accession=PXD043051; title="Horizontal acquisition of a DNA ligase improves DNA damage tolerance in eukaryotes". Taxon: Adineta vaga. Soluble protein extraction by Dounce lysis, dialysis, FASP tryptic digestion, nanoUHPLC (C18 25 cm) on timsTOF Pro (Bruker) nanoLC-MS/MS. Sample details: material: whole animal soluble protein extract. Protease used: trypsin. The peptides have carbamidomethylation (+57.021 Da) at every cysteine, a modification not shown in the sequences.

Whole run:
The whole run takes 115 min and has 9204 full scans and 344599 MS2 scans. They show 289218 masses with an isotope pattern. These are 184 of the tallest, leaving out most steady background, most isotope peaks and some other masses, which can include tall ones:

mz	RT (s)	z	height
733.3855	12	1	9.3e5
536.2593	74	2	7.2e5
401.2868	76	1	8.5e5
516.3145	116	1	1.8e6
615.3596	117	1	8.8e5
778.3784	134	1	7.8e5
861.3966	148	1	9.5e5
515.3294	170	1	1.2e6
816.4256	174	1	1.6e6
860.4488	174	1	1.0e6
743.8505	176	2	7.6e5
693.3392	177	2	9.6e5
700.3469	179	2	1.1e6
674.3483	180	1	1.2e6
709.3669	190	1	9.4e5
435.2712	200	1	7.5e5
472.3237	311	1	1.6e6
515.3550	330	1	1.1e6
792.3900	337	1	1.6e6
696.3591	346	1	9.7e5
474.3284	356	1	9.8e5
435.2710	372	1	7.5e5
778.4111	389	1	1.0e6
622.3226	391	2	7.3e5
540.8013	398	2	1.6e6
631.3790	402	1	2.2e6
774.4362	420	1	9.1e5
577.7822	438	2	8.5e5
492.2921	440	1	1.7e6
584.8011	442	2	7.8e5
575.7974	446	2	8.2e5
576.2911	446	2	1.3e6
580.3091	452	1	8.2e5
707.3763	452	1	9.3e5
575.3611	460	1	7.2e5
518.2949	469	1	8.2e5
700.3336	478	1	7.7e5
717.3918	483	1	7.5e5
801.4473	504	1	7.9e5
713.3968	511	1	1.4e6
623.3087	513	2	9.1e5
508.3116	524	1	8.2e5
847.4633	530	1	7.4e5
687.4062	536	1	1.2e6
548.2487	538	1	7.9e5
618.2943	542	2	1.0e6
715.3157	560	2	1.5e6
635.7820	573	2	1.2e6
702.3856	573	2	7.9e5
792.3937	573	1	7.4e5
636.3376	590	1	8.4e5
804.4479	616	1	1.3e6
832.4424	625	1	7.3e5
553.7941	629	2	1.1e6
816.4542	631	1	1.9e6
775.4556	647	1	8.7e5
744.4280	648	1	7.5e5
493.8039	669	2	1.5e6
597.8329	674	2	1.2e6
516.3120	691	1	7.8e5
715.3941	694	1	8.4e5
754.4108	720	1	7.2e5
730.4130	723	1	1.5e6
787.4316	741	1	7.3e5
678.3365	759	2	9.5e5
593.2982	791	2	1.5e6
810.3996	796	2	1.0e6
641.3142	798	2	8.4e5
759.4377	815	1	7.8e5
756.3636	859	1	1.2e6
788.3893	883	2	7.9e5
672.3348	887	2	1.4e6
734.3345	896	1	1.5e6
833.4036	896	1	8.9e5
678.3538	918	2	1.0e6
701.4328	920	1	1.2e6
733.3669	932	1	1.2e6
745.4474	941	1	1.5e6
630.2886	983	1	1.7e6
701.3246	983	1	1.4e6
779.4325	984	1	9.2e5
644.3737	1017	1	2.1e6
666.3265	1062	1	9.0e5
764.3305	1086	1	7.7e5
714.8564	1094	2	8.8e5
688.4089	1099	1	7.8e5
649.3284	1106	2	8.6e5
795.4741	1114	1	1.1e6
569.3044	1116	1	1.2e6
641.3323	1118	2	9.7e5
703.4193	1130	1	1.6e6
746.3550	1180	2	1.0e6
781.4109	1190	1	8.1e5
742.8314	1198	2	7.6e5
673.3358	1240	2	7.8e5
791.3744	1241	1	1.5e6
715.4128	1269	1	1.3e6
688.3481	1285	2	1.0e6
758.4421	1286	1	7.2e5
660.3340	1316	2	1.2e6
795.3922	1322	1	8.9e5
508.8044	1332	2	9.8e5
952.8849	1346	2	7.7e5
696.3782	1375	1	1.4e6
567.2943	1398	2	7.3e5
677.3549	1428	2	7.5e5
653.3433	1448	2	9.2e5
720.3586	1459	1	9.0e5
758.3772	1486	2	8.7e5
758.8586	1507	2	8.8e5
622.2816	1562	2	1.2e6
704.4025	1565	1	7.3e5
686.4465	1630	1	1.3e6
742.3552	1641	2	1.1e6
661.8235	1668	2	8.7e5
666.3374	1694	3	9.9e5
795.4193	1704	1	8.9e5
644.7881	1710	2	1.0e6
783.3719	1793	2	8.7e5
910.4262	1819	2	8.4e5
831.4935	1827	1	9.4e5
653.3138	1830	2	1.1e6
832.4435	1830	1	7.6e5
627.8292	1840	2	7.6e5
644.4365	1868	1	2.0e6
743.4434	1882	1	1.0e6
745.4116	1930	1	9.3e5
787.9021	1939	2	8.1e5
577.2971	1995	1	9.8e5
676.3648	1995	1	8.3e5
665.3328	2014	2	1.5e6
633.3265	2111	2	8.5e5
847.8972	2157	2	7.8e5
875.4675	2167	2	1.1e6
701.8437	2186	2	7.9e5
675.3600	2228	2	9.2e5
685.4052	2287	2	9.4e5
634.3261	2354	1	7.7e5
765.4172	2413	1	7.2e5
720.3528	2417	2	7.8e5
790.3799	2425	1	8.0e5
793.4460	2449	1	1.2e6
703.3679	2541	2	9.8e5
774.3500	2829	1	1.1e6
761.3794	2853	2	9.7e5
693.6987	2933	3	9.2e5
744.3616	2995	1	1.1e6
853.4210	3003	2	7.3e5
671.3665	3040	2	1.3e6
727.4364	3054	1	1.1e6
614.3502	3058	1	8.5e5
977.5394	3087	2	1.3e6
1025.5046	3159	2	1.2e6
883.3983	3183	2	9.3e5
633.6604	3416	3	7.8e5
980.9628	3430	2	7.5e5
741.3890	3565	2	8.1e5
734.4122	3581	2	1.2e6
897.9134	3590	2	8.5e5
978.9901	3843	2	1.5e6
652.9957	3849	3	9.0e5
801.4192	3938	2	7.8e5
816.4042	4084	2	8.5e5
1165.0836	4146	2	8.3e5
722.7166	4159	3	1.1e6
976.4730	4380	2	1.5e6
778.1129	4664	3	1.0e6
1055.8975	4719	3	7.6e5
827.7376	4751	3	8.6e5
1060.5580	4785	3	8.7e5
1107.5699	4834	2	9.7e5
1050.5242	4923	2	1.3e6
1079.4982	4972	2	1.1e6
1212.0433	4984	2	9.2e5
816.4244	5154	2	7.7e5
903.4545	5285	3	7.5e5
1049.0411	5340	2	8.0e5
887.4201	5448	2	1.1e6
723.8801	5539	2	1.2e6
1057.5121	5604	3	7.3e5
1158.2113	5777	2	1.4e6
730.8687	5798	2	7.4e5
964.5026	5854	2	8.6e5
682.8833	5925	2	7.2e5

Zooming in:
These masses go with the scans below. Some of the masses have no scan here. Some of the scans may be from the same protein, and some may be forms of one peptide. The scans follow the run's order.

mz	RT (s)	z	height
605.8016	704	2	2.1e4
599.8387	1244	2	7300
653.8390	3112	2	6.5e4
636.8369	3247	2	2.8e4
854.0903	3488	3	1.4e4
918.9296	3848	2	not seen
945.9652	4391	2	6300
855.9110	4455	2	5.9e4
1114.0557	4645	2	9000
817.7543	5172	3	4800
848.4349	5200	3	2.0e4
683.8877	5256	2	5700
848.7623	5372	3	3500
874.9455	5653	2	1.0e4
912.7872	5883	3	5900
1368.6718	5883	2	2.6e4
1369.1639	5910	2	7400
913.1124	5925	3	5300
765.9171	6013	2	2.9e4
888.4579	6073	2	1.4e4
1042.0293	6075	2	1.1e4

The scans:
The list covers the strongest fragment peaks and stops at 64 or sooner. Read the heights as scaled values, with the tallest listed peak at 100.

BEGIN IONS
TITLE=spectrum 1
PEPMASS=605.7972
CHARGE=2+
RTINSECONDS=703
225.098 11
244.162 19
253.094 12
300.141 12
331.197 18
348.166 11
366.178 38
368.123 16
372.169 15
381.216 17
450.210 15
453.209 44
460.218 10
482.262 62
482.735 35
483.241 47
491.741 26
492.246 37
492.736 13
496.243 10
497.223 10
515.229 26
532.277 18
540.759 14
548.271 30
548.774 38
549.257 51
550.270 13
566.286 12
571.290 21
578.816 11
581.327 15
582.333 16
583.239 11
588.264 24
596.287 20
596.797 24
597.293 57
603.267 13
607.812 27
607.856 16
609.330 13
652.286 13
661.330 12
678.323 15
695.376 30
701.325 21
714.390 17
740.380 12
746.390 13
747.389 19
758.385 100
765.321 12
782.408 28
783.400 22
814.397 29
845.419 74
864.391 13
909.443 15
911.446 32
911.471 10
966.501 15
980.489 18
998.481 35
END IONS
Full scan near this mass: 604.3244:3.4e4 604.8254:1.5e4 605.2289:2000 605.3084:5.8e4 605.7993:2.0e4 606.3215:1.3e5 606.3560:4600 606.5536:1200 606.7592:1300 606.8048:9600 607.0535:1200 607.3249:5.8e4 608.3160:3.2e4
Proposed peptide: IDHSPQAMSPK
Reliability: confident, 99%
Not ruled out: none close
From: protein O-GlcNAcase (EDS130_LOCUS20805, A0A814DF48, Adineta ricciae)
Fragment matches: y2 244.162, y3 331.197, y6 661.330, y7 758.385, y8 845.419, y9^2+ 491.741, y10^2+ 549.257, b3 366.178, b4 453.209, b5 550.270, b6 678.323, y7-H2O 740.380, y9-H2O^2+ 482.735, b3-H2O 348.166, parent-H2O^2+ 596.797, parent-NH3^2+ 597.293, int HSPQ 450.210, int PQAMS 515.229

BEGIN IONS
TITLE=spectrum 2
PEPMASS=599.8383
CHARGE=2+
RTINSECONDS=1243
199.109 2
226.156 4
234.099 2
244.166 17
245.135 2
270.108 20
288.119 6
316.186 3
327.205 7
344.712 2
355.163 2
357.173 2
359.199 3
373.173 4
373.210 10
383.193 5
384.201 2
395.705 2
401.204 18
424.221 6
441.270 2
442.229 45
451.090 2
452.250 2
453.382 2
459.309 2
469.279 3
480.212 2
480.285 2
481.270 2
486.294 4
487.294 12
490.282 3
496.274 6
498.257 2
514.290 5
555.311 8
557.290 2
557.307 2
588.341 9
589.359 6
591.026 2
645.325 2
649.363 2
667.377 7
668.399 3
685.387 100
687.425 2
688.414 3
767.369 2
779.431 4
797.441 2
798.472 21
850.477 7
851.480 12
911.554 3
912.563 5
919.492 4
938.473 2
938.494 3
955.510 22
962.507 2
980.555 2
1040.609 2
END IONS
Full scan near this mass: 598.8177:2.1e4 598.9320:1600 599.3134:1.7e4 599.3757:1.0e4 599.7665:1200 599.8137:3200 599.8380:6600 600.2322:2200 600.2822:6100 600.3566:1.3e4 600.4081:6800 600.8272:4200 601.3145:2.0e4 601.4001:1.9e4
Proposed peptide: GTELIPTKDPK
Reliability: confident, 99%
Not ruled out: none close
From: a variant or close relative of glutathione transferase (EDS130_LOCUS15464, A0A814HQ87, Adineta ricciae)
Fragment matches: y2 244.166, y3 359.199, y4 487.294, y5 588.341, y6 685.387, y7 798.472, y8 911.554, y9 1040.609, b3 288.119, b4 401.204, b5 514.290, b9 955.510, y2-H2O 226.156, y4-H2O 469.279, y6-H2O 667.377, b3-H2O 270.108, b4-H2O 383.193, b5-H2O 496.274, b9-NH3 938.473, a4 373.210, a5 486.294, int PT 199.109, int PTK 327.205, int PTKD 442.229

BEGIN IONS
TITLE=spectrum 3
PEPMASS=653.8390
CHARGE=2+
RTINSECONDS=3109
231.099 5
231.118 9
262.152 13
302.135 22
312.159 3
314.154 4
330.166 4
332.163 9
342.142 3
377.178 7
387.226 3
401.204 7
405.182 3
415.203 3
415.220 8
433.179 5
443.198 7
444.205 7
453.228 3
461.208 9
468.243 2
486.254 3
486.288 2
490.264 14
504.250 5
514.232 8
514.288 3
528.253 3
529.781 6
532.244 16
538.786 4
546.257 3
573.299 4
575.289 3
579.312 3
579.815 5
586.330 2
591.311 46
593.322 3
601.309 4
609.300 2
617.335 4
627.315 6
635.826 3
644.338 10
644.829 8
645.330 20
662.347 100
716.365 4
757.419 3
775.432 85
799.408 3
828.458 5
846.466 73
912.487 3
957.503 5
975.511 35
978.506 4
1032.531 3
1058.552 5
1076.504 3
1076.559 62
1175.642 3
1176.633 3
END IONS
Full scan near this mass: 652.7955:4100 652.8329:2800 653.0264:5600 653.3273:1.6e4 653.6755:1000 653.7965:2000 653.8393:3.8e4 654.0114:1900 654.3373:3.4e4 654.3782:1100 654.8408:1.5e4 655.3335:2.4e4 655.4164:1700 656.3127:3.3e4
Proposed peptide: no reliable match

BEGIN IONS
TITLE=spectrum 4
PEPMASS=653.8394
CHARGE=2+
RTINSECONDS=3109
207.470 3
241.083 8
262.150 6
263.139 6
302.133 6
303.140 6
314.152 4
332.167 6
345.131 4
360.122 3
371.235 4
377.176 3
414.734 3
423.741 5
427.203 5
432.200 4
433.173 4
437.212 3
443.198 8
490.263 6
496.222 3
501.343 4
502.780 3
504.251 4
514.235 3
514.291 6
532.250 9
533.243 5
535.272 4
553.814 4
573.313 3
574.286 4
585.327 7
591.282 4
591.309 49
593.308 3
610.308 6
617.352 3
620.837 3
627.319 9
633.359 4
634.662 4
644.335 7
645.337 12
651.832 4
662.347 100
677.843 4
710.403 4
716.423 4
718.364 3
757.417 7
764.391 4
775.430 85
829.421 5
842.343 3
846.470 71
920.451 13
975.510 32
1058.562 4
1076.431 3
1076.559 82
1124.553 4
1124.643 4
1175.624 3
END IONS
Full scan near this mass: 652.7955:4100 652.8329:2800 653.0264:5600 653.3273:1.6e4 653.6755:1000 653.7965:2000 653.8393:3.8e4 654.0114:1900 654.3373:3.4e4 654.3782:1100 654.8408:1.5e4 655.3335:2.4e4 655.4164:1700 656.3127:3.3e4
Proposed peptide: no confident match

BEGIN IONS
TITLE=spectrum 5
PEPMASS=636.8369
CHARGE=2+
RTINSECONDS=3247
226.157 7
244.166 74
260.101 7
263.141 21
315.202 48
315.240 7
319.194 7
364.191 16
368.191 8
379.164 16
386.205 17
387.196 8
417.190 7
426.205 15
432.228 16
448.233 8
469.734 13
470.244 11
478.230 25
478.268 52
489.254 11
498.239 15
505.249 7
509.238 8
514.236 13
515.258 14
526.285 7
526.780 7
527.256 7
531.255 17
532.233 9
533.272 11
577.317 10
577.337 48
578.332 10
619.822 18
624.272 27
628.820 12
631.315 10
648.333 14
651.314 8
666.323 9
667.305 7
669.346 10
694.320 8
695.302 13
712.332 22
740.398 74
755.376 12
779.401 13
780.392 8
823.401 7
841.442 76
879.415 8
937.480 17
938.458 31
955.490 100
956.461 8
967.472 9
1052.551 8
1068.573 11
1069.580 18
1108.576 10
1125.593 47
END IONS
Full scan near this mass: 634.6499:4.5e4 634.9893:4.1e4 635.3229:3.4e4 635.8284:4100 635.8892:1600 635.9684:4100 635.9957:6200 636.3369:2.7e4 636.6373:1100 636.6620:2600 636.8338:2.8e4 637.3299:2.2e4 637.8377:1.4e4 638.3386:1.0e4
Proposed peptide: FGLNTYVYAPK
Reliability: confident, 99%
Not ruled out: none close
From: protein O-GlcNAcase (EDS130_LOCUS20805, A0A814DF48, Adineta ricciae)
Fragment matches: y2 244.166, y3 315.202, y4 478.268, y5 577.337, y6 740.398, y7 841.442, y8 955.490, y9 1068.573, y10 1125.593, b4 432.228, b5 533.272, y2-H2O 226.157, y8-H2O 937.480, y8-NH3 938.458, y8-NH3^2+ 469.734, y9-NH3^2+ 526.285, y10-NH3 1108.576, b5-H2O 515.258, int YV 263.141, int NTY 379.164, int GLNT 386.205, int YVY 426.205, int NTYV 478.230

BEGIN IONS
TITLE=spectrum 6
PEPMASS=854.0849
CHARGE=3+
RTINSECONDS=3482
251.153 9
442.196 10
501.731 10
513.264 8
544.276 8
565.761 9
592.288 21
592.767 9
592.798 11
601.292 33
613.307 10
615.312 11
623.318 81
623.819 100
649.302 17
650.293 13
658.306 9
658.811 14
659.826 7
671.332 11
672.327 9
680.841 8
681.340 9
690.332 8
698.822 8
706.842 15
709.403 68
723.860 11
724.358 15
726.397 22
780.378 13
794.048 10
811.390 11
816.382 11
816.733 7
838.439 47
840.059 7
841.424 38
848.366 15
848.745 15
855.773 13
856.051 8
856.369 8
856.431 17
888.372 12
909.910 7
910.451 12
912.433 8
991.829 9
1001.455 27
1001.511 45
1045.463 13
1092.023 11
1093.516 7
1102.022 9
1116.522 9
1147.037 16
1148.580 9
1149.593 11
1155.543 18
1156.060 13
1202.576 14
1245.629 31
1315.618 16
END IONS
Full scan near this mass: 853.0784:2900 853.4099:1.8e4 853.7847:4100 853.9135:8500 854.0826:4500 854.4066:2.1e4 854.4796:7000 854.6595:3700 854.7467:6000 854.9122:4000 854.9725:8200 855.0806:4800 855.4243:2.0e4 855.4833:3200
Proposed peptide: LHQAYIDCISNPFYEPVTQLK with an aluminium ion in place of three protons (+23.958 Da) (unlocalised)
Reliability: fairly confident, 90%
Not ruled out: none close
From: Trafficking protein particle complex subunit 2-like protein (EDS130_LOCUS23451, A0A814TT49, Adineta ricciae)
Fragment matches: y7 838.439, y8 1001.511, y9 1148.580, y10 1245.629, y10^2+ 623.318, y12^2+ 723.860, y19^2+ 1155.543, b2 251.153, b5 613.307, b6 726.397, b7 841.424, b8 1001.455, b10^2+ 601.292, b11 1315.618, b11^2+ 658.306, b12^2+ 706.842, b13^2+ 780.378, y11-H2O^2+ 671.332, y19-NH3^2+ 1147.037, b10-H2O^2+ 592.288, b10-NH3^2+ 592.767, b11-H2O^2+ 649.302, y10^2+ M+1 623.819, y12^2+ M+1 724.358

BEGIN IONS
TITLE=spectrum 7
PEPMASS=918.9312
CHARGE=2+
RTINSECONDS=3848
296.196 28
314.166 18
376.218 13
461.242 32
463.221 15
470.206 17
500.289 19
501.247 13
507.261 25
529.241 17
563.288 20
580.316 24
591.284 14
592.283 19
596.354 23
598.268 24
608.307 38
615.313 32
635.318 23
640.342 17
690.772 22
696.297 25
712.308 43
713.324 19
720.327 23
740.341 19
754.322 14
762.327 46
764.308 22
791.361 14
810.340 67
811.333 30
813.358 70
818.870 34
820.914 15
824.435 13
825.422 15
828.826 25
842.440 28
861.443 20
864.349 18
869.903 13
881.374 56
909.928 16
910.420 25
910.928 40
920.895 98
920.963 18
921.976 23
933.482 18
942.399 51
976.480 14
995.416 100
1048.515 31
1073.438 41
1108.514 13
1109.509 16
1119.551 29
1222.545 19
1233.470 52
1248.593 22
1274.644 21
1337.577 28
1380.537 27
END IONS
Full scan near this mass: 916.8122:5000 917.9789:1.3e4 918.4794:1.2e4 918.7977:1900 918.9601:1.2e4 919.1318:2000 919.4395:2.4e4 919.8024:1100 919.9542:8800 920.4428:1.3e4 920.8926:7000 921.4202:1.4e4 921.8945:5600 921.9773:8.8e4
Proposed peptide: VTIWDNLNANDYDQR
Reliability: confident, 99%
Not ruled out: none close
From: protein O-GlcNAcase (EDS130_LOCUS20805, A0A814DF48, Adineta ricciae)
Fragment matches: y5 696.297, y6 810.340, y7 881.374, y8 995.416, y9 1108.514, y10 1222.545, y11 1337.577, y12^2+ 762.327, y13^2+ 818.870, b4 500.289, b5 615.313, b7 842.440, y7-NH3 864.349, b3-H2O 296.196, b7-H2O 824.435, b7-NH3 825.422, parent-H2O^2+ 909.928, parent-NH3^2+ 910.420, int IWDN 529.241, parent-NH3^2+ M+1 910.928, y9 M+1 1109.509

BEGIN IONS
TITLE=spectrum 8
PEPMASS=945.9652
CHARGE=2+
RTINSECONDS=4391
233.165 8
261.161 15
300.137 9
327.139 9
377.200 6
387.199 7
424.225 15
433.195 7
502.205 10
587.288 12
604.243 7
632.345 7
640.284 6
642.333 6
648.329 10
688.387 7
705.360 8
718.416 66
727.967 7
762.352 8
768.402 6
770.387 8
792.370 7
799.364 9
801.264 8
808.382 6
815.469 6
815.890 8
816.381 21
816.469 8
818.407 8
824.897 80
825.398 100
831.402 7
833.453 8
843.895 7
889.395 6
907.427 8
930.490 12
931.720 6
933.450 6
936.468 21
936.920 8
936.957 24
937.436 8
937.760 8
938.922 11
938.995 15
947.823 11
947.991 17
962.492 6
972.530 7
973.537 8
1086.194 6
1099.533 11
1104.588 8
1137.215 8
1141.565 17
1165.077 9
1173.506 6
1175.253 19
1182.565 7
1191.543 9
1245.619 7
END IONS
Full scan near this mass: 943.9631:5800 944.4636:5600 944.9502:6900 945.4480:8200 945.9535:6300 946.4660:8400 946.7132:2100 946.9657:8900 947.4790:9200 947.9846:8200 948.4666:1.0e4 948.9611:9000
Proposed peptide: IFYYIDDQDPPYLTK
Reliability: fairly confident, 90%
Not ruled out: none close
From: Dishevelled-like protein (OKA104_LOCUS21737, A0A814CET8, Adineta steineri)
Fragment matches: y6 718.416, y13^2+ 815.890, b2 261.161, b3 424.225, b4 587.288, b9 1173.506, a2 233.165, parent-H2O^2+ 936.957

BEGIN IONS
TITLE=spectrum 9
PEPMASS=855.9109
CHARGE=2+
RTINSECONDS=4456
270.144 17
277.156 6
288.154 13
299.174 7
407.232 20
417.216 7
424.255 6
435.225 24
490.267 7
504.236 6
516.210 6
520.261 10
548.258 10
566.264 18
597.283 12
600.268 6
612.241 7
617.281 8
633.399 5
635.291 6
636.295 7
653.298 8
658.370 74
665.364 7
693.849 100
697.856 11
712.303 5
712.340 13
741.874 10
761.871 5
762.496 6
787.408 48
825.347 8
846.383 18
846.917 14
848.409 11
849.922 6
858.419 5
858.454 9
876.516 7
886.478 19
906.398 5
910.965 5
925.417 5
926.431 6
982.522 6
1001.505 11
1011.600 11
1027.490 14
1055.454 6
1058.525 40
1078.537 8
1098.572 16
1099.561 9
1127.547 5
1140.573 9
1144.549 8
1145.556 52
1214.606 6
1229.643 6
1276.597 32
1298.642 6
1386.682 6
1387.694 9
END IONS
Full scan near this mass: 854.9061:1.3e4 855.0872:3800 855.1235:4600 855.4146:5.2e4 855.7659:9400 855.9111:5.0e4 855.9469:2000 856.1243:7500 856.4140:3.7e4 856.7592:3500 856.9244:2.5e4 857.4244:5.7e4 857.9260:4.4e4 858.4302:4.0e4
Proposed peptide: STVFMSGDVEPWSIR
Reliability: confident, 99%
Not ruled out: none close
From: protein O-GlcNAcase (EDS130_LOCUS20805, A0A814DF48, Adineta ricciae)
Fragment matches: y5 658.370, y6 787.408, y7 886.478, y8 1001.505, y9 1058.525, y10 1145.556, y11 1276.597, y12^2+ 712.340, y13^2+ 761.871, b3 288.154, b4 435.225, b5 566.264, b6 653.298, b8 825.347, y10-H2O 1127.547, b3-H2O 270.144, b4-H2O 417.216, b5-H2O 548.258, b6-H2O 635.291, b9-H2O 906.398, a4 407.232

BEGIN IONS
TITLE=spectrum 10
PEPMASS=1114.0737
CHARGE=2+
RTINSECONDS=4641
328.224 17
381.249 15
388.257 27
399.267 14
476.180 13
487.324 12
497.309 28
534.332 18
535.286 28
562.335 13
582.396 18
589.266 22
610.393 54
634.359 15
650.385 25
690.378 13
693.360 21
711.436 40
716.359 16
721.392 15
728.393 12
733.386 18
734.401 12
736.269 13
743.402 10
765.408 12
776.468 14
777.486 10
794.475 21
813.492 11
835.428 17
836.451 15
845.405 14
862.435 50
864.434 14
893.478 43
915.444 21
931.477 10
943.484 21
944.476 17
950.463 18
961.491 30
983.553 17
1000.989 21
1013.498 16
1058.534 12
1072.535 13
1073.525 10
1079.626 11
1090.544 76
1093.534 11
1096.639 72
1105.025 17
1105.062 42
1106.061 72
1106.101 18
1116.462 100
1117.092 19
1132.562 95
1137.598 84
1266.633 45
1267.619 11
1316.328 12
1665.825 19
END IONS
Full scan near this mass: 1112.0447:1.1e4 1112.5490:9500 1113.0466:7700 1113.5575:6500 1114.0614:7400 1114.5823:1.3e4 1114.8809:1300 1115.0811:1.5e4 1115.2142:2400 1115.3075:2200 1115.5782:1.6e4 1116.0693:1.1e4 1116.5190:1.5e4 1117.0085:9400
Proposed peptide: LLTAYGNEVEPFGADYVLQK
Reliability: confident, 99%
Not ruled out: none close
From: Bridge-like lipid transfer protein family member 1 C-terminal domain-containing protein (VCS650_LOCUS19048, A0A814MN34, Adineta steineri)
Fragment matches: y3 388.257, y4 487.324, y5 650.385, y6 765.408, y7 836.451, y8 893.478, y10 1137.598, y11 1266.633, y15 1665.825, y17^2+ 950.463, y18^2+ 1000.989, b3 328.224, b4 399.267, b7 733.386, b8 862.435, b9 961.491, b10 1090.544, b4-H2O 381.249, b7-NH3 716.359, b8-NH3 845.405, b9-H2O 943.484, b9-NH3 944.476, b10-H2O 1072.535, b10-NH3 1073.525, parent-H2O^2+ 1105.062

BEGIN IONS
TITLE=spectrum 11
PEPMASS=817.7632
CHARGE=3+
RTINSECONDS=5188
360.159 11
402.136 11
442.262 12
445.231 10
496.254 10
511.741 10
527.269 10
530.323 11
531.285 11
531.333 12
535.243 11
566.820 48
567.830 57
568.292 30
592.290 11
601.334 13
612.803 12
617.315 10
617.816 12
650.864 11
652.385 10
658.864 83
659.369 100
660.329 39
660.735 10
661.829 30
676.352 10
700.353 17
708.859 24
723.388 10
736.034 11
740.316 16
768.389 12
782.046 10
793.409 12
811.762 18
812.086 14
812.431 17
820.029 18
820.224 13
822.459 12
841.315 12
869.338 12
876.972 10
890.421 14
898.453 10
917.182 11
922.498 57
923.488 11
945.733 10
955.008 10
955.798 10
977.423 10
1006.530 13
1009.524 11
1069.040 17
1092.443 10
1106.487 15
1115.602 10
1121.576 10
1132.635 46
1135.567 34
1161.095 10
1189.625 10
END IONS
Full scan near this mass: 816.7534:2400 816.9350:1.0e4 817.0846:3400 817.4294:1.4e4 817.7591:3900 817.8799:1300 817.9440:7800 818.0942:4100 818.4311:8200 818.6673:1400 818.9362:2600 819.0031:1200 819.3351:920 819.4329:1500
Proposed peptide: LPFDKYELEPSPLTQYILER
Reliability: fairly confident, 90%
Not ruled out: none close
From: Integrator complex subunit 6 (EDS130_LOCUS1867, A0A813NQ87, Adineta ricciae)
Fragment matches: y4 530.323, y7 922.498, y9 1132.635, y9^2+ 566.820, y11^2+ 658.864, y12^2+ 723.388, b5 601.334, b8 1006.530, b9 1135.567, b9^2+ 568.292, b11^2+ 660.329, b12^2+ 708.859, y9-NH3 1115.602, y19-NH3^2+ 1161.095, parent-H2O^3+ 811.762, parent-NH3^3+ 812.086, int YELE 535.243, y11^2+ M+1 659.369

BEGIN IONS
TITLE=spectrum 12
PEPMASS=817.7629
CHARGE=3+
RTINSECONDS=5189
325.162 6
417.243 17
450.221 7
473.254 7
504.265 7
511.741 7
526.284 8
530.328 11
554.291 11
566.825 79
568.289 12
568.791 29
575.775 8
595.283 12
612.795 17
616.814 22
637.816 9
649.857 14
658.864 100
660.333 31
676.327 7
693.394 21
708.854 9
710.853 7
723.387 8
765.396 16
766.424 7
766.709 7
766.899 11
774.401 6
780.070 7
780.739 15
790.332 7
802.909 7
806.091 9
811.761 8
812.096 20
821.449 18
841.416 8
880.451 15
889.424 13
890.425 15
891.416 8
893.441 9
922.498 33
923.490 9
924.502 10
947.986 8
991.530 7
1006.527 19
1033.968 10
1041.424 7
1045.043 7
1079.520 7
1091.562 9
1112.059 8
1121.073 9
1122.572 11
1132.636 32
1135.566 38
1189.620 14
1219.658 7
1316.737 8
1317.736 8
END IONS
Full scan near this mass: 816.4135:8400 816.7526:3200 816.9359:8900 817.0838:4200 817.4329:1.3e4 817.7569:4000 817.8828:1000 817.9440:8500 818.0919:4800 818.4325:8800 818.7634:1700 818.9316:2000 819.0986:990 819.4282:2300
Same precursor as scan 11 and at about the same time. The peaks in common include scan 11's b11^2+, b12^2+, y4, y7, y9, y9^2+, y11^2+ and y12^2+.
Proposed peptide: LPFDKYELEPSPLTQYILER
Reliability: confident, 99%
Not ruled out: none close
From: Integrator complex subunit 6 (EDS130_LOCUS1867, A0A813NQ87, Adineta ricciae)
Fragment matches: y3 417.243, y4 530.328, y5 693.394, y6 821.449, y7 922.498, y9 1132.636, y9^2+ 566.825, y10 1219.658, y11 1316.737, y11^2+ 658.864, y12^2+ 723.387, y18^2+ 1121.073, y19^3+ 780.070, b7 893.441, b8 1006.527, b9 1135.566, b9^2+ 568.289, b10^2+ 616.814, b11^2+ 660.333, b12^2+ 708.854, b13^2+ 765.396, y11-H2O^2+ 649.857, y18-H2O^2+ 1112.059, parent-H2O^3+ 811.761, parent-NH3^3+ 812.096, y11 M+1 1317.736

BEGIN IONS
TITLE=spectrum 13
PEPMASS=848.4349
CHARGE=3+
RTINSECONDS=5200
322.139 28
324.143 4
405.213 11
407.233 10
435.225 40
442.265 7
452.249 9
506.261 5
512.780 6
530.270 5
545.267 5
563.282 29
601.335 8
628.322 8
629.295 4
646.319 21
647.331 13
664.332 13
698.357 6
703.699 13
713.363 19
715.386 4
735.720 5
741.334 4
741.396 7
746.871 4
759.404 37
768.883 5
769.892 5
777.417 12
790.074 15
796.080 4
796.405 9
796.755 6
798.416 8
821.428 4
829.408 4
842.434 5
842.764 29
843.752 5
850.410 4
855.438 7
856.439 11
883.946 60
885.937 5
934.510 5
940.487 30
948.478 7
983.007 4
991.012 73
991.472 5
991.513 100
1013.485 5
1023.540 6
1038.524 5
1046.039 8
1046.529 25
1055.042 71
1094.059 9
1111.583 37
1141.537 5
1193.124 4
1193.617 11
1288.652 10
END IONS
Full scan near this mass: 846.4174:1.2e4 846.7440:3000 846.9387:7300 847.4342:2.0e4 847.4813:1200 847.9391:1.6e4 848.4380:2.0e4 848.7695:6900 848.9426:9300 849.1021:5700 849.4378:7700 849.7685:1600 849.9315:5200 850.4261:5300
Proposed peptide: SAYLQTIGNGLHPDIDIFWTGPK
Reliability: confident, 99%
Not ruled out: none close
From: protein O-GlcNAcase (EDS130_LOCUS20805, A0A814DF48, Adineta ricciae)
Fragment matches: y11 1288.652, y12^2+ 713.363, y13^2+ 769.892, y14^2+ 798.416, y15^2+ 855.438, y16^2+ 883.946, y17^2+ 940.487, y18^2+ 991.012, y19^2+ 1055.042, y20^2+ 1111.583, y20^3+ 741.396, y21^2+ 1193.124, b3 322.139, b4 435.225, b5 563.282, b6 664.332, b7 777.417, b9 948.478, b12^2+ 628.322, y9-NH3^2+ 530.270, y19-H2O^2+ 1046.039, y19-NH3^2+ 1046.529, b5-H2O 545.267, b6-H2O 646.319, b7-H2O 759.404, parent-H2O^3+ 842.434, parent-NH3^3+ 842.764, int YLQ 405.213, int YLQT 506.261, y18^2+ M+1 991.513, y21^2+ M+1 1193.617

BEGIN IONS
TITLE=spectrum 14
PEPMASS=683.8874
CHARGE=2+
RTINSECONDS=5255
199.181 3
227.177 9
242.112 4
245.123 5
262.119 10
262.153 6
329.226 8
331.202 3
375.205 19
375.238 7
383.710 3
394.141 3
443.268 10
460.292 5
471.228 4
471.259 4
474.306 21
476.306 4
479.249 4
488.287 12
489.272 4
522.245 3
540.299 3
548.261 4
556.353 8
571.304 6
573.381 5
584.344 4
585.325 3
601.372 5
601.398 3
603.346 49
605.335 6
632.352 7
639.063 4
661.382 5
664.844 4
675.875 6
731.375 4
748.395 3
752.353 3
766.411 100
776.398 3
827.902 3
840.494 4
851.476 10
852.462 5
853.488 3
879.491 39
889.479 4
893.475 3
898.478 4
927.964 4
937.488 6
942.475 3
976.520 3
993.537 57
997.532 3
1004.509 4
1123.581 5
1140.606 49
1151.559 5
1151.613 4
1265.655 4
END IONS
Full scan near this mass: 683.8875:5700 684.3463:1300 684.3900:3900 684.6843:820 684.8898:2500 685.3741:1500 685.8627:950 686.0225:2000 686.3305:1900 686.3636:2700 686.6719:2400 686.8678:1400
Proposed peptide: LLFNLYEVISR
Reliability: confident, 99%
Not ruled out: none close
From: INTS8 TPR repeats domain-containing protein (EDS130_LOCUS10207, A0A814A9U0, Adineta ricciae)
Fragment matches: y2 262.153, y3 375.238, y4 474.306, y5 603.346, y6 766.411, y6^2+ 383.710, y7 879.491, y8 993.537, y9 1140.606, b2 227.177, b4 488.287, b5 601.372, b7 893.475, y2-NH3 245.123, y6-H2O 748.395, y8-NH3 976.520, y9-NH3 1123.581, b4-NH3 471.259, b5-NH3 584.344, a2 199.181, a4 460.292, a5 573.381, int FN 262.119, int LFN 375.205

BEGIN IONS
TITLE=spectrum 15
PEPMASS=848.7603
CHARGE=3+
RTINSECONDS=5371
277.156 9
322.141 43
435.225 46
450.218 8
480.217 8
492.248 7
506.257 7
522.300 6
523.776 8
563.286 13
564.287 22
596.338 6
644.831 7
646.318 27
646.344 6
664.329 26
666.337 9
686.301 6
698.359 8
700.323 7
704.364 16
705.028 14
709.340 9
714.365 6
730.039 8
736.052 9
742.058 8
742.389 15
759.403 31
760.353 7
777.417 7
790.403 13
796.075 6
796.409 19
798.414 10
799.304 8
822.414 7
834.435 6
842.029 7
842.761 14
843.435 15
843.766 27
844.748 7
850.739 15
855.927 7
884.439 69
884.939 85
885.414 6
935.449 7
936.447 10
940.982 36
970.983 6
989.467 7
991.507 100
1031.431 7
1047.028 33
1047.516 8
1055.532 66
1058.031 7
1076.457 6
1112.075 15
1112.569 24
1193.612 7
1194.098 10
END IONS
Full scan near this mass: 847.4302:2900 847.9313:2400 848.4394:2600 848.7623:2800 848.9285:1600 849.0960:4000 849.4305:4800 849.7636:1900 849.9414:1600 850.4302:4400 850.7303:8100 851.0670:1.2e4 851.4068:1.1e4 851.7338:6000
Relative to scan 13, this peptide measures about 0.98 Da heavier. Shared peaks include scan 13's b3, b4, b5, b6, b7 and y14^2+. Shifted by that mass, divided by the ion's charge: scan 13's y15^2+ to 855.927, y16^2+ to 884.439, y17^2+ to 940.982, y18^2+ to 991.507, y19^2+ to 1055.532.
Proposed peptide: SAYLQTIGN[+0.9840]GLHPDIDIFWTGPK
Reliability: fairly confident, 90%
Not ruled out: none close
From: protein O-GlcNAcase (EDS130_LOCUS20805, A0A814DF48, Adineta ricciae)
Fragment matches: y11^2+ 644.831, y14^2+ 798.414, y15^2+ 855.927, y16^2+ 884.439, y17^2+ 940.982, y18^2+ 991.507, y19^2+ 1055.532, y20^2+ 1112.075, y21^2+ 1193.612, y21^3+ 796.075, b3 322.141, b4 435.225, b5 563.286, b6 664.329, b7 777.417, b8 834.435, y12-H2O^2+ 704.364, y19-NH3^2+ 1047.028, b6-H2O 646.318, b7-H2O 759.403, b10-NH3 989.467, parent-H2O^3+ 842.761, int YL 277.156, y16^2+ M+1 884.939, y20^2+ M+1 1112.569

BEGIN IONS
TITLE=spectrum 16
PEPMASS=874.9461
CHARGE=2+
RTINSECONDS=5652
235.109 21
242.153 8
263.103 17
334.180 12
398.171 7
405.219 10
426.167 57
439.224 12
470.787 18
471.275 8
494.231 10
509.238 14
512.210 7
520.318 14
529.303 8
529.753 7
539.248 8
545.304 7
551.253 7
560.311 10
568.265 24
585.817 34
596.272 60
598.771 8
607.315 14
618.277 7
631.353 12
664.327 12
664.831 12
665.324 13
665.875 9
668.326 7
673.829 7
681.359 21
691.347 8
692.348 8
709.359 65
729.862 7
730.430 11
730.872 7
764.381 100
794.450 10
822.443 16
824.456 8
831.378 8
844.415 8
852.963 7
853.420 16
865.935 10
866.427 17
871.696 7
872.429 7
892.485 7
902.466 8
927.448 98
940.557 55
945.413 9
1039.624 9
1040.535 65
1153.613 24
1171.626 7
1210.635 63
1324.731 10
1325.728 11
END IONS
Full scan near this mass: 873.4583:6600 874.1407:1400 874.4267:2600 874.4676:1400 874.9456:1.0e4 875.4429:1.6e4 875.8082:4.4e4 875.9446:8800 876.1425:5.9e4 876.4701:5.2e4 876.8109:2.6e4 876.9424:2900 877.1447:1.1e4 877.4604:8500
Proposed peptide: DFYLGLLYPVEEYK
Reliability: confident, 99%
Not ruled out: none close
From: Trafficking protein particle complex subunit 2-like protein (EDS130_LOCUS23451, A0A814TT49, Adineta ricciae)
Fragment matches: y3 439.224, y4 568.265, y6 764.381, y7 927.448, y8 1040.535, y9 1153.613, y10 1210.635, b2 263.103, b3 426.167, b4 539.248, b5 596.272, b6 709.359, b7 822.443, b6-H2O 691.347, a2 235.109, a3 398.171, a6 681.359, a7 794.450, parent-H2O^2+ 865.935, parent-NH3^2+ 866.427, int YLG 334.180, int PVEEY 618.277
Further peaks fit a co-eluting peptide: TSIQEQEELSSLLQVPIVAGTINR (3+), giving y6 631.353, y9 940.557, b8 945.413, y10 1039.624

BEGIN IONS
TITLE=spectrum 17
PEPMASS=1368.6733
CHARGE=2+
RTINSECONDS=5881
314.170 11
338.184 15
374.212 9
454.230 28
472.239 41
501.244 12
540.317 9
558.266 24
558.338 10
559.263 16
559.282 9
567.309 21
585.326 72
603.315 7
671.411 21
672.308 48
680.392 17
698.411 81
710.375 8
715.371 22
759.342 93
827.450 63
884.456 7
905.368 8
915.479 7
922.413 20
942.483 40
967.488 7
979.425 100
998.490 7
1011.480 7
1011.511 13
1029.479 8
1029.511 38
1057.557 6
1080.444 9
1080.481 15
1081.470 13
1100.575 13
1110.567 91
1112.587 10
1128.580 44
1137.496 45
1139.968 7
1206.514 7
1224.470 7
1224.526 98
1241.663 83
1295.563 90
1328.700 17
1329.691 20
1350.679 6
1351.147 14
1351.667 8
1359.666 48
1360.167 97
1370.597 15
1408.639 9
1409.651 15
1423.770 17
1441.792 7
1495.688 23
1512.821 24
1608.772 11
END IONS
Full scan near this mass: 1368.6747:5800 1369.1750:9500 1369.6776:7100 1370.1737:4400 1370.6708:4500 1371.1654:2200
Proposed peptide: SALEALLEDSVISLASGTGYSNGYYR
Reliability: confident, 99%
Not ruled out: none close
From: H15 domain-containing protein (XAT740_LOCUS17899, A0A814NLR1, Adineta ricciae)
Fragment matches: y2 338.184, y3 501.244, y4 558.266, y5 672.308, y6 759.342, y7 922.413, y8 979.425, y9 1080.481, y10 1137.496, y11 1224.526, y12 1295.563, y13 1408.639, y14 1495.688, y15 1608.772, b5 472.239, b6 585.326, b7 698.411, b8 827.450, b9 942.483, b10 1029.511, b11 1128.580, b12 1241.663, b13 1328.700, b14 1441.792, b15 1512.821, y7-NH3 905.368, y11-H2O 1206.514, b5-H2O 454.230, b6-H2O 567.309, b7-H2O 680.392, b10-H2O 1011.511, b11-H2O 1110.567, b14-H2O 1423.770, parent-H2O^2+ 1359.666, parent-NH3^2+ 1360.167, int ALE 314.170, y13 M+1 1409.651

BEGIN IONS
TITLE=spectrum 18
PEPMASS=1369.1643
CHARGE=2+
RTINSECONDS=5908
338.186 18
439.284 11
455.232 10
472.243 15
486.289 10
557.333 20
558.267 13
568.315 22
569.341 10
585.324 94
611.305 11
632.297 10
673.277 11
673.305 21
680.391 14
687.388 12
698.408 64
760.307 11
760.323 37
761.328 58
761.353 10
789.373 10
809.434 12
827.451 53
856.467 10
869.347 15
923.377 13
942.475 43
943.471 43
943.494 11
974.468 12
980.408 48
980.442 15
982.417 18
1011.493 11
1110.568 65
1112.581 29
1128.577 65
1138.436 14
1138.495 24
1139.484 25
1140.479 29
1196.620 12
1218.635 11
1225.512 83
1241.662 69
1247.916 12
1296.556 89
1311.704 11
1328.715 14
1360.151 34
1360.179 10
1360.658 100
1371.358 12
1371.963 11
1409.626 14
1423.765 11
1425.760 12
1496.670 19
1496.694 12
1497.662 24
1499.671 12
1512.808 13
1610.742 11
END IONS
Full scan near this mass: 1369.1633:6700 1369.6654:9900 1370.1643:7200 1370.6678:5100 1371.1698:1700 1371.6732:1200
Relative to scan 17, this peptide measures about 0.98 Da heavier. Recurring here: scan 17's b8, b9, b11, b12, b13, b15, y2 and y4. Shifted by that mass: scan 17's y5 to 673.305, y6 to 760.323, y7 to 923.377, y8 to 980.408, y10 to 1138.495.
Proposed peptide: SALEALLEDSVISLASGTGYSN[+0.9840]GYYR
Reliability: fairly confident, 95%
Not ruled out: none close
From: H15 domain-containing protein (XAT740_LOCUS17899, A0A814NLR1, Adineta ricciae)
Fragment matches: y2 338.186, y4 558.267, y5 673.305, y6 760.323, y7 923.377, y8 980.408, y10 1138.495, y11 1225.512, y12 1296.556, y13 1409.626, y14 1496.670, b5 472.243, b6 585.324, b7 698.408, b8 827.451, b9 942.475, b11 1128.577, b12 1241.662, b13 1328.715, b15 1512.808, b7-H2O 680.391, b8-H2O 809.434, b10-H2O 1011.493, b11-H2O 1110.568, b14-H2O 1423.765, a6 557.333, parent-H2O^2+ 1360.151, parent-NH3^2+ 1360.658, b9 M+1 943.471, y14 M+1 1497.662

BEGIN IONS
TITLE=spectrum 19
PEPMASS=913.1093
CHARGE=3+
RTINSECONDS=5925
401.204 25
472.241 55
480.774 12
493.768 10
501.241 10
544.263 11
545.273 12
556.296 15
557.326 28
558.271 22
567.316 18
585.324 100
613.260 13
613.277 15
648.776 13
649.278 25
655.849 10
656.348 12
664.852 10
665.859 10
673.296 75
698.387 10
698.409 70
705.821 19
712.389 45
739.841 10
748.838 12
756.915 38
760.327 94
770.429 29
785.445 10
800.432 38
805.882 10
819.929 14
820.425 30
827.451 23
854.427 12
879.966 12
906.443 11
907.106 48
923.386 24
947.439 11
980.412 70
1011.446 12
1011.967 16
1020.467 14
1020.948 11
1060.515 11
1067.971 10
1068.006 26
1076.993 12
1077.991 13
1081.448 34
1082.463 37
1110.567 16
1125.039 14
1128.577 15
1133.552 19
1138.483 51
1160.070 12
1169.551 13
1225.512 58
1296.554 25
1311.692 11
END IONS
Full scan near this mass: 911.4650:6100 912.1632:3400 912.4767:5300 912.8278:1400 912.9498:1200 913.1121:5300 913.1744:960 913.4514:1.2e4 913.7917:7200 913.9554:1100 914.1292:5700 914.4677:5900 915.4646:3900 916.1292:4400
Same neutral mass as scan 18, in a different charge state and at about the same time. The peaks in common include scan 18's y4, y5, y6, y7, y8, y10, y11 and y12.
Proposed peptide: SALEALLEDSVISLASGTGYSN[+0.9840]GYYR
Reliability: confident, 99%
Not ruled out: none close
From: H15 domain-containing protein (XAT740_LOCUS17899, A0A814NLR1, Adineta ricciae)
Fragment matches: y3 501.241, y4 558.271, y5 673.296, y6 760.327, y7 923.386, y8 980.412, y9 1081.448, y10 1138.483, y11 1225.512, y11^2+ 613.260, y12 1296.554, y12^2+ 648.776, y14^2+ 748.838, y19^2+ 1020.467, y20^2+ 1076.993, y21^2+ 1133.552, b4 401.204, b5 472.241, b6 585.324, b7 698.409, b8 827.451, b11 1128.577, y14-H2O^2+ 739.841, y18-NH3^2+ 947.439, y19-H2O^2+ 1011.446, y20-H2O^2+ 1068.006, y21-NH3^2+ 1125.039, y22-H2O^2+ 1160.070, b6-H2O 567.316, b11-H2O 1110.567, a6 557.326, parent-H2O^3+ 907.106

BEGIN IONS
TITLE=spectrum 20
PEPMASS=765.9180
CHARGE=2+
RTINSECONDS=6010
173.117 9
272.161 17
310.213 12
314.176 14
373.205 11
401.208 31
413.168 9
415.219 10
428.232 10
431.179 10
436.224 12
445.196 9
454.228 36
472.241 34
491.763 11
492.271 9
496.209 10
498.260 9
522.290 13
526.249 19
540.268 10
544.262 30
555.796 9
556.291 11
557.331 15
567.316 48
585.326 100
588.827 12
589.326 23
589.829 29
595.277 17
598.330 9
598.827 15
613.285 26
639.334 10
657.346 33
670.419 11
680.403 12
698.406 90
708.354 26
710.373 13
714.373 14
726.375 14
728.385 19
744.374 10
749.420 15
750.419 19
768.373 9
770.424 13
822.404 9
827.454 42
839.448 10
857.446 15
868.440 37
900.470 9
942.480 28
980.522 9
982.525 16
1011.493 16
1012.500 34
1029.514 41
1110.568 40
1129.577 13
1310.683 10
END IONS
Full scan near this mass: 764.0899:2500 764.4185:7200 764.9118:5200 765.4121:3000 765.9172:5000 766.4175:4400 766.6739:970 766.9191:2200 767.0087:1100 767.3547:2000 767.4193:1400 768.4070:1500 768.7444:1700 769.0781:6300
Against scan 17, this peptide measures about 1205.51 Da lighter. Recurring here: scan 17's b5, b6, b7, b8, b9 and b10.
Proposed peptide: SALEALLEDSVISLA
Reliability: confident, 99%
Not ruled out: none close
From: H15 domain-containing protein (XAT740_LOCUS17899, A0A814NLR1, Adineta ricciae)
Fragment matches: b3 272.161, b4 401.208, b5 472.241, b6 585.326, b7 698.406, b8 827.454, b9 942.480, b10 1029.514, b5-H2O 454.228, b6-H2O 567.316, b7-H2O 680.403, b11-H2O 1110.568, b13-H2O 1310.683, a6 557.331, a7 670.419, int DSVI 415.219, int EDSV 431.179, int LEDS 445.196

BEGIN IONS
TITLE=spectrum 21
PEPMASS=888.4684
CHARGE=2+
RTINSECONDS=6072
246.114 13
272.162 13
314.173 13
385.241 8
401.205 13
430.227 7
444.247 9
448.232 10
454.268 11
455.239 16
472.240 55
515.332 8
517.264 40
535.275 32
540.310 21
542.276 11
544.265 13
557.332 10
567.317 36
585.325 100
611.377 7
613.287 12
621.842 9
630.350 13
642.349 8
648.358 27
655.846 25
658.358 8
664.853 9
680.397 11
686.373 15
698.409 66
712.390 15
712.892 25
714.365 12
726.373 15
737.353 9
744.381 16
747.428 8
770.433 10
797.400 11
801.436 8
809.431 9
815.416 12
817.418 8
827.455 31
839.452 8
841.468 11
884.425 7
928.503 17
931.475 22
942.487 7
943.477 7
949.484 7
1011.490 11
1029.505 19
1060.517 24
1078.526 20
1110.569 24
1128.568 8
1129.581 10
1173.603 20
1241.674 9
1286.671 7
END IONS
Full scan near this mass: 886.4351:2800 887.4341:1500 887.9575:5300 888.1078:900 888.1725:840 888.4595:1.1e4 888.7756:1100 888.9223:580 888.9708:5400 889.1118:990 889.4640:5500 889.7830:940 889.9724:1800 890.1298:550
Against scan 20, this peptide measures about 245.10 Da heavier. The peaks in common include that scan's b3, b4, b5, b6, b7, b8, b9 and b10.
Proposed peptide: SALEALLEDSVISLASGT
Reliability: confident, 99%
Not ruled out: none close
From: H15 domain-containing protein (XAT740_LOCUS17899, A0A814NLR1, Adineta ricciae)
Fragment matches: y6 535.275, y7 648.358, y8 747.428, y10 949.484, y11 1078.526, b3 272.162, b4 401.205, b5 472.240, b6 585.325, b7 698.409, b8 827.455, b9 942.487, b10 1029.505, b11 1128.568, b12 1241.674, y5-H2O 430.227, y6-H2O 517.264, y7-H2O 630.350, y10-H2O 931.475, y11-H2O 1060.517, y12-H2O 1173.603, y13-H2O 1286.671, b6-H2O 567.317, b7-H2O 680.397, b8-H2O 809.431, b10-H2O 1011.490, b11-H2O 1110.569, a5 444.247, a6 557.332, int ALE 314.173, b11 M+1 1129.581

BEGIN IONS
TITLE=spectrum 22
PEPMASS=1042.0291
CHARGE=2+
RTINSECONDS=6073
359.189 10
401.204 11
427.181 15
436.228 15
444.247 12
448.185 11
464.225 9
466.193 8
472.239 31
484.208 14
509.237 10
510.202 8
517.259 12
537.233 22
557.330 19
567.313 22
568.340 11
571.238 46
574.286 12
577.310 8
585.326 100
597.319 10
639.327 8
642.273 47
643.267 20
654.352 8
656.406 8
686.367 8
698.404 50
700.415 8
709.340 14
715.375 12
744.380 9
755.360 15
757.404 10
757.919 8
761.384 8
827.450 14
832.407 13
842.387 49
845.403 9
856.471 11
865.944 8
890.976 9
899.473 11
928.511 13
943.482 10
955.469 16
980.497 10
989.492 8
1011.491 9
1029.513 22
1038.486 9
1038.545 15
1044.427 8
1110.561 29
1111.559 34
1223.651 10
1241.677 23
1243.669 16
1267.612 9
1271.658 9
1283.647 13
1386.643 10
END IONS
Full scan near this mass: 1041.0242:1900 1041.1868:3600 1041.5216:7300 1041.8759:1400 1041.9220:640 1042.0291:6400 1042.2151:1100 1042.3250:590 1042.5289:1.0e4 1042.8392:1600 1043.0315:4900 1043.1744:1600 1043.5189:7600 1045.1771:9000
Against scan 21, this peptide measures about 307.12 Da heavier. The two peak together, so the shorter may have broken off the longer in the ion source. The peaks in common include scan 21's b4, b5, b6, b7, b8, b10 and b12. Moved by the same mass: that scan's y6 to 842.387 (y9 here), y7 to 955.469 (y10 here).
Proposed peptide: SALEALLEDSVISLASGTGYS
Reliability: confident, 99%
Not ruled out: none close
From: H15 domain-containing protein (XAT740_LOCUS17899, A0A814NLR1, Adineta ricciae)
Fragment matches: y4 427.181, y5 484.208, y6 571.238, y7 642.273, y8 755.360, y9 842.387, y10 955.469, b4 401.204, b5 472.239, b6 585.326, b7 698.404, b8 827.450, b10 1029.513, b12 1241.677, y5-H2O 466.193, b6-H2O 567.313, b10-H2O 1011.491, b11-H2O 1110.561, b12-H2O 1223.651, a5 444.247, a6 557.330, b11-H2O M+1 1111.559

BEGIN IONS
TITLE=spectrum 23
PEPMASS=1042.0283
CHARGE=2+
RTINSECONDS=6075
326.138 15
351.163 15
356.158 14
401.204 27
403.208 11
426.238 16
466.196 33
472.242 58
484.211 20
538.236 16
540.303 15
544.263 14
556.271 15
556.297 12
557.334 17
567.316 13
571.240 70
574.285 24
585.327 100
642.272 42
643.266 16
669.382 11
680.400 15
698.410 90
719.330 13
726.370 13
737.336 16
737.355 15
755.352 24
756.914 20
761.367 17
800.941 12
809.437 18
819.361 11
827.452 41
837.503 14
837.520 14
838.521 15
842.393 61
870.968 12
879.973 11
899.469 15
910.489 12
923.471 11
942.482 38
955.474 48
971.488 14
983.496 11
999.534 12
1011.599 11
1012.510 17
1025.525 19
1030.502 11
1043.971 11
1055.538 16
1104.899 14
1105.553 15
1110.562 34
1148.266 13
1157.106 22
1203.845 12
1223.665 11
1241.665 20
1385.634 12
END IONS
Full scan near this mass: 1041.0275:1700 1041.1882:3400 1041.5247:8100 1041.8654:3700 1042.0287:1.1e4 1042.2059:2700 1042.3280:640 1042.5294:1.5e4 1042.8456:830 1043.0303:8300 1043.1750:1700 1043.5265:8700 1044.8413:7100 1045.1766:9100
Same precursor as scan 22 and at about the same time. Shared peaks include scan 22's b8, b12, y5, y6, y7, y8, y9 and y10.
Proposed peptide: SALEALLEDSVISLASGTGYS
Reliability: confident, 99%
Not ruled out: none close
From: H15 domain-containing protein (XAT740_LOCUS17899, A0A814NLR1, Adineta ricciae)
Fragment matches: y3 326.138, y5 484.211, y6 571.240, y7 642.272, y8 755.352, y9 842.393, y10 955.474, y14 1385.634, b4 401.204, b5 472.242, b6 585.327, b7 698.410, b8 827.452, b9 942.482, b12 1241.665, y5-H2O 466.196, y8-H2O 737.355, b6-H2O 567.316, b7-H2O 680.400, b8-H2O 809.437, b11-H2O 1110.562, b12-H2O 1223.665, a6 557.334

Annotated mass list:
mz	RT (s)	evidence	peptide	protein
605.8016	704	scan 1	IDHSPQAMSPK	protein O-GlcNAcase (A0A814DF48)
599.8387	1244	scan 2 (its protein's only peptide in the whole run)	GTELIPTKDPK	a variant or close relative of glutathione transferase (A0A814HQ87) (rests on one peptide)
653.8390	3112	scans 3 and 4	not assigned	-
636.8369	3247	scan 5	FGLNTYVYAPK	protein O-GlcNAcase (A0A814DF48)
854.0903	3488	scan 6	LHQAYIDCISNPFYEPVTQLK + an aluminium ion in place of three protons (+23.958 Da) (site open)	Trafficking protein particle complex subunit 2-like protein (A0A814TT49)
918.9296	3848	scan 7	VTIWDNLNANDYDQR	protein O-GlcNAcase (A0A814DF48)
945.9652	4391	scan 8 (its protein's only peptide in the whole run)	IFYYIDDQDPPYLTK	Dishevelled-like protein (A0A814CET8) (rests on one peptide)
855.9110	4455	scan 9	STVFMSGDVEPWSIR	protein O-GlcNAcase (A0A814DF48)
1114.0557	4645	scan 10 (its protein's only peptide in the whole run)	LLTAYGNEVEPFGADYVLQK	Bridge-like lipid transfer protein family member 1 C-terminal domain-containing protein (A0A814MN34) (rests on one peptide)
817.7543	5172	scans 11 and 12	LPFDKYELEPSPLTQYILER	Integrator complex subunit 6 (A0A813NQ87)
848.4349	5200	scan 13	SAYLQTIGNGLHPDIDIFWTGPK	protein O-GlcNAcase (A0A814DF48)
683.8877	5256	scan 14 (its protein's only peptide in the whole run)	LLFNLYEVISR	INTS8 TPR repeats domain-containing protein (A0A814A9U0) (rests on one peptide)
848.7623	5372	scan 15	SAYLQTIGN[+0.9840]GLHPDIDIFWTGPK	protein O-GlcNAcase (A0A814DF48)
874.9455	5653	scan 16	DFYLGLLYPVEEYK	Trafficking protein particle complex subunit 2-like protein (A0A814TT49)
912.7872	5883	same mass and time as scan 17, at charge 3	SALEALLEDSVISLASGTGYSNGYYR	H15 domain-containing protein (A0A814NLR1)
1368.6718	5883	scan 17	SALEALLEDSVISLASGTGYSNGYYR	H15 domain-containing protein (A0A814NLR1)
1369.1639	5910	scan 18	SALEALLEDSVISLASGTGYSN[+0.9840]GYYR	H15 domain-containing protein (A0A814NLR1)
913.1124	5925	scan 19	SALEALLEDSVISLASGTGYSN[+0.9840]GYYR	H15 domain-containing protein (A0A814NLR1)
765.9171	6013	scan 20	SALEALLEDSVISLA	H15 domain-containing protein (A0A814NLR1)
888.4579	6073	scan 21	SALEALLEDSVISLASGT	H15 domain-containing protein (A0A814NLR1)
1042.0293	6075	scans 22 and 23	SALEALLEDSVISLASGTGYS	H15 domain-containing protein (A0A814NLR1)

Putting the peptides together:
- Scans 1, 5, 7, 9, 13 and 15: 5 peptides of protein O-GlcNAcase (EDS130_LOCUS20805, A0A814DF48, Adineta ricciae). These scans cover residues 34-44, 177-199, 221-235, 339-349 and 499-513 of its 739 residues.
- Scans 6 and 16: 2 peptides of Trafficking protein particle complex subunit 2-like protein (EDS130_LOCUS23451, A0A814TT49, Adineta ricciae). These scans cover residues 54-67 and 103-123 of its 146 residues.
- Scans 17, 18, 19, 20, 21, 22 and 23: 4 peptides of H15 domain-containing protein (XAT740_LOCUS17899, A0A814NLR1, Adineta ricciae). These scans cover residues 102-127 of its 398 residues.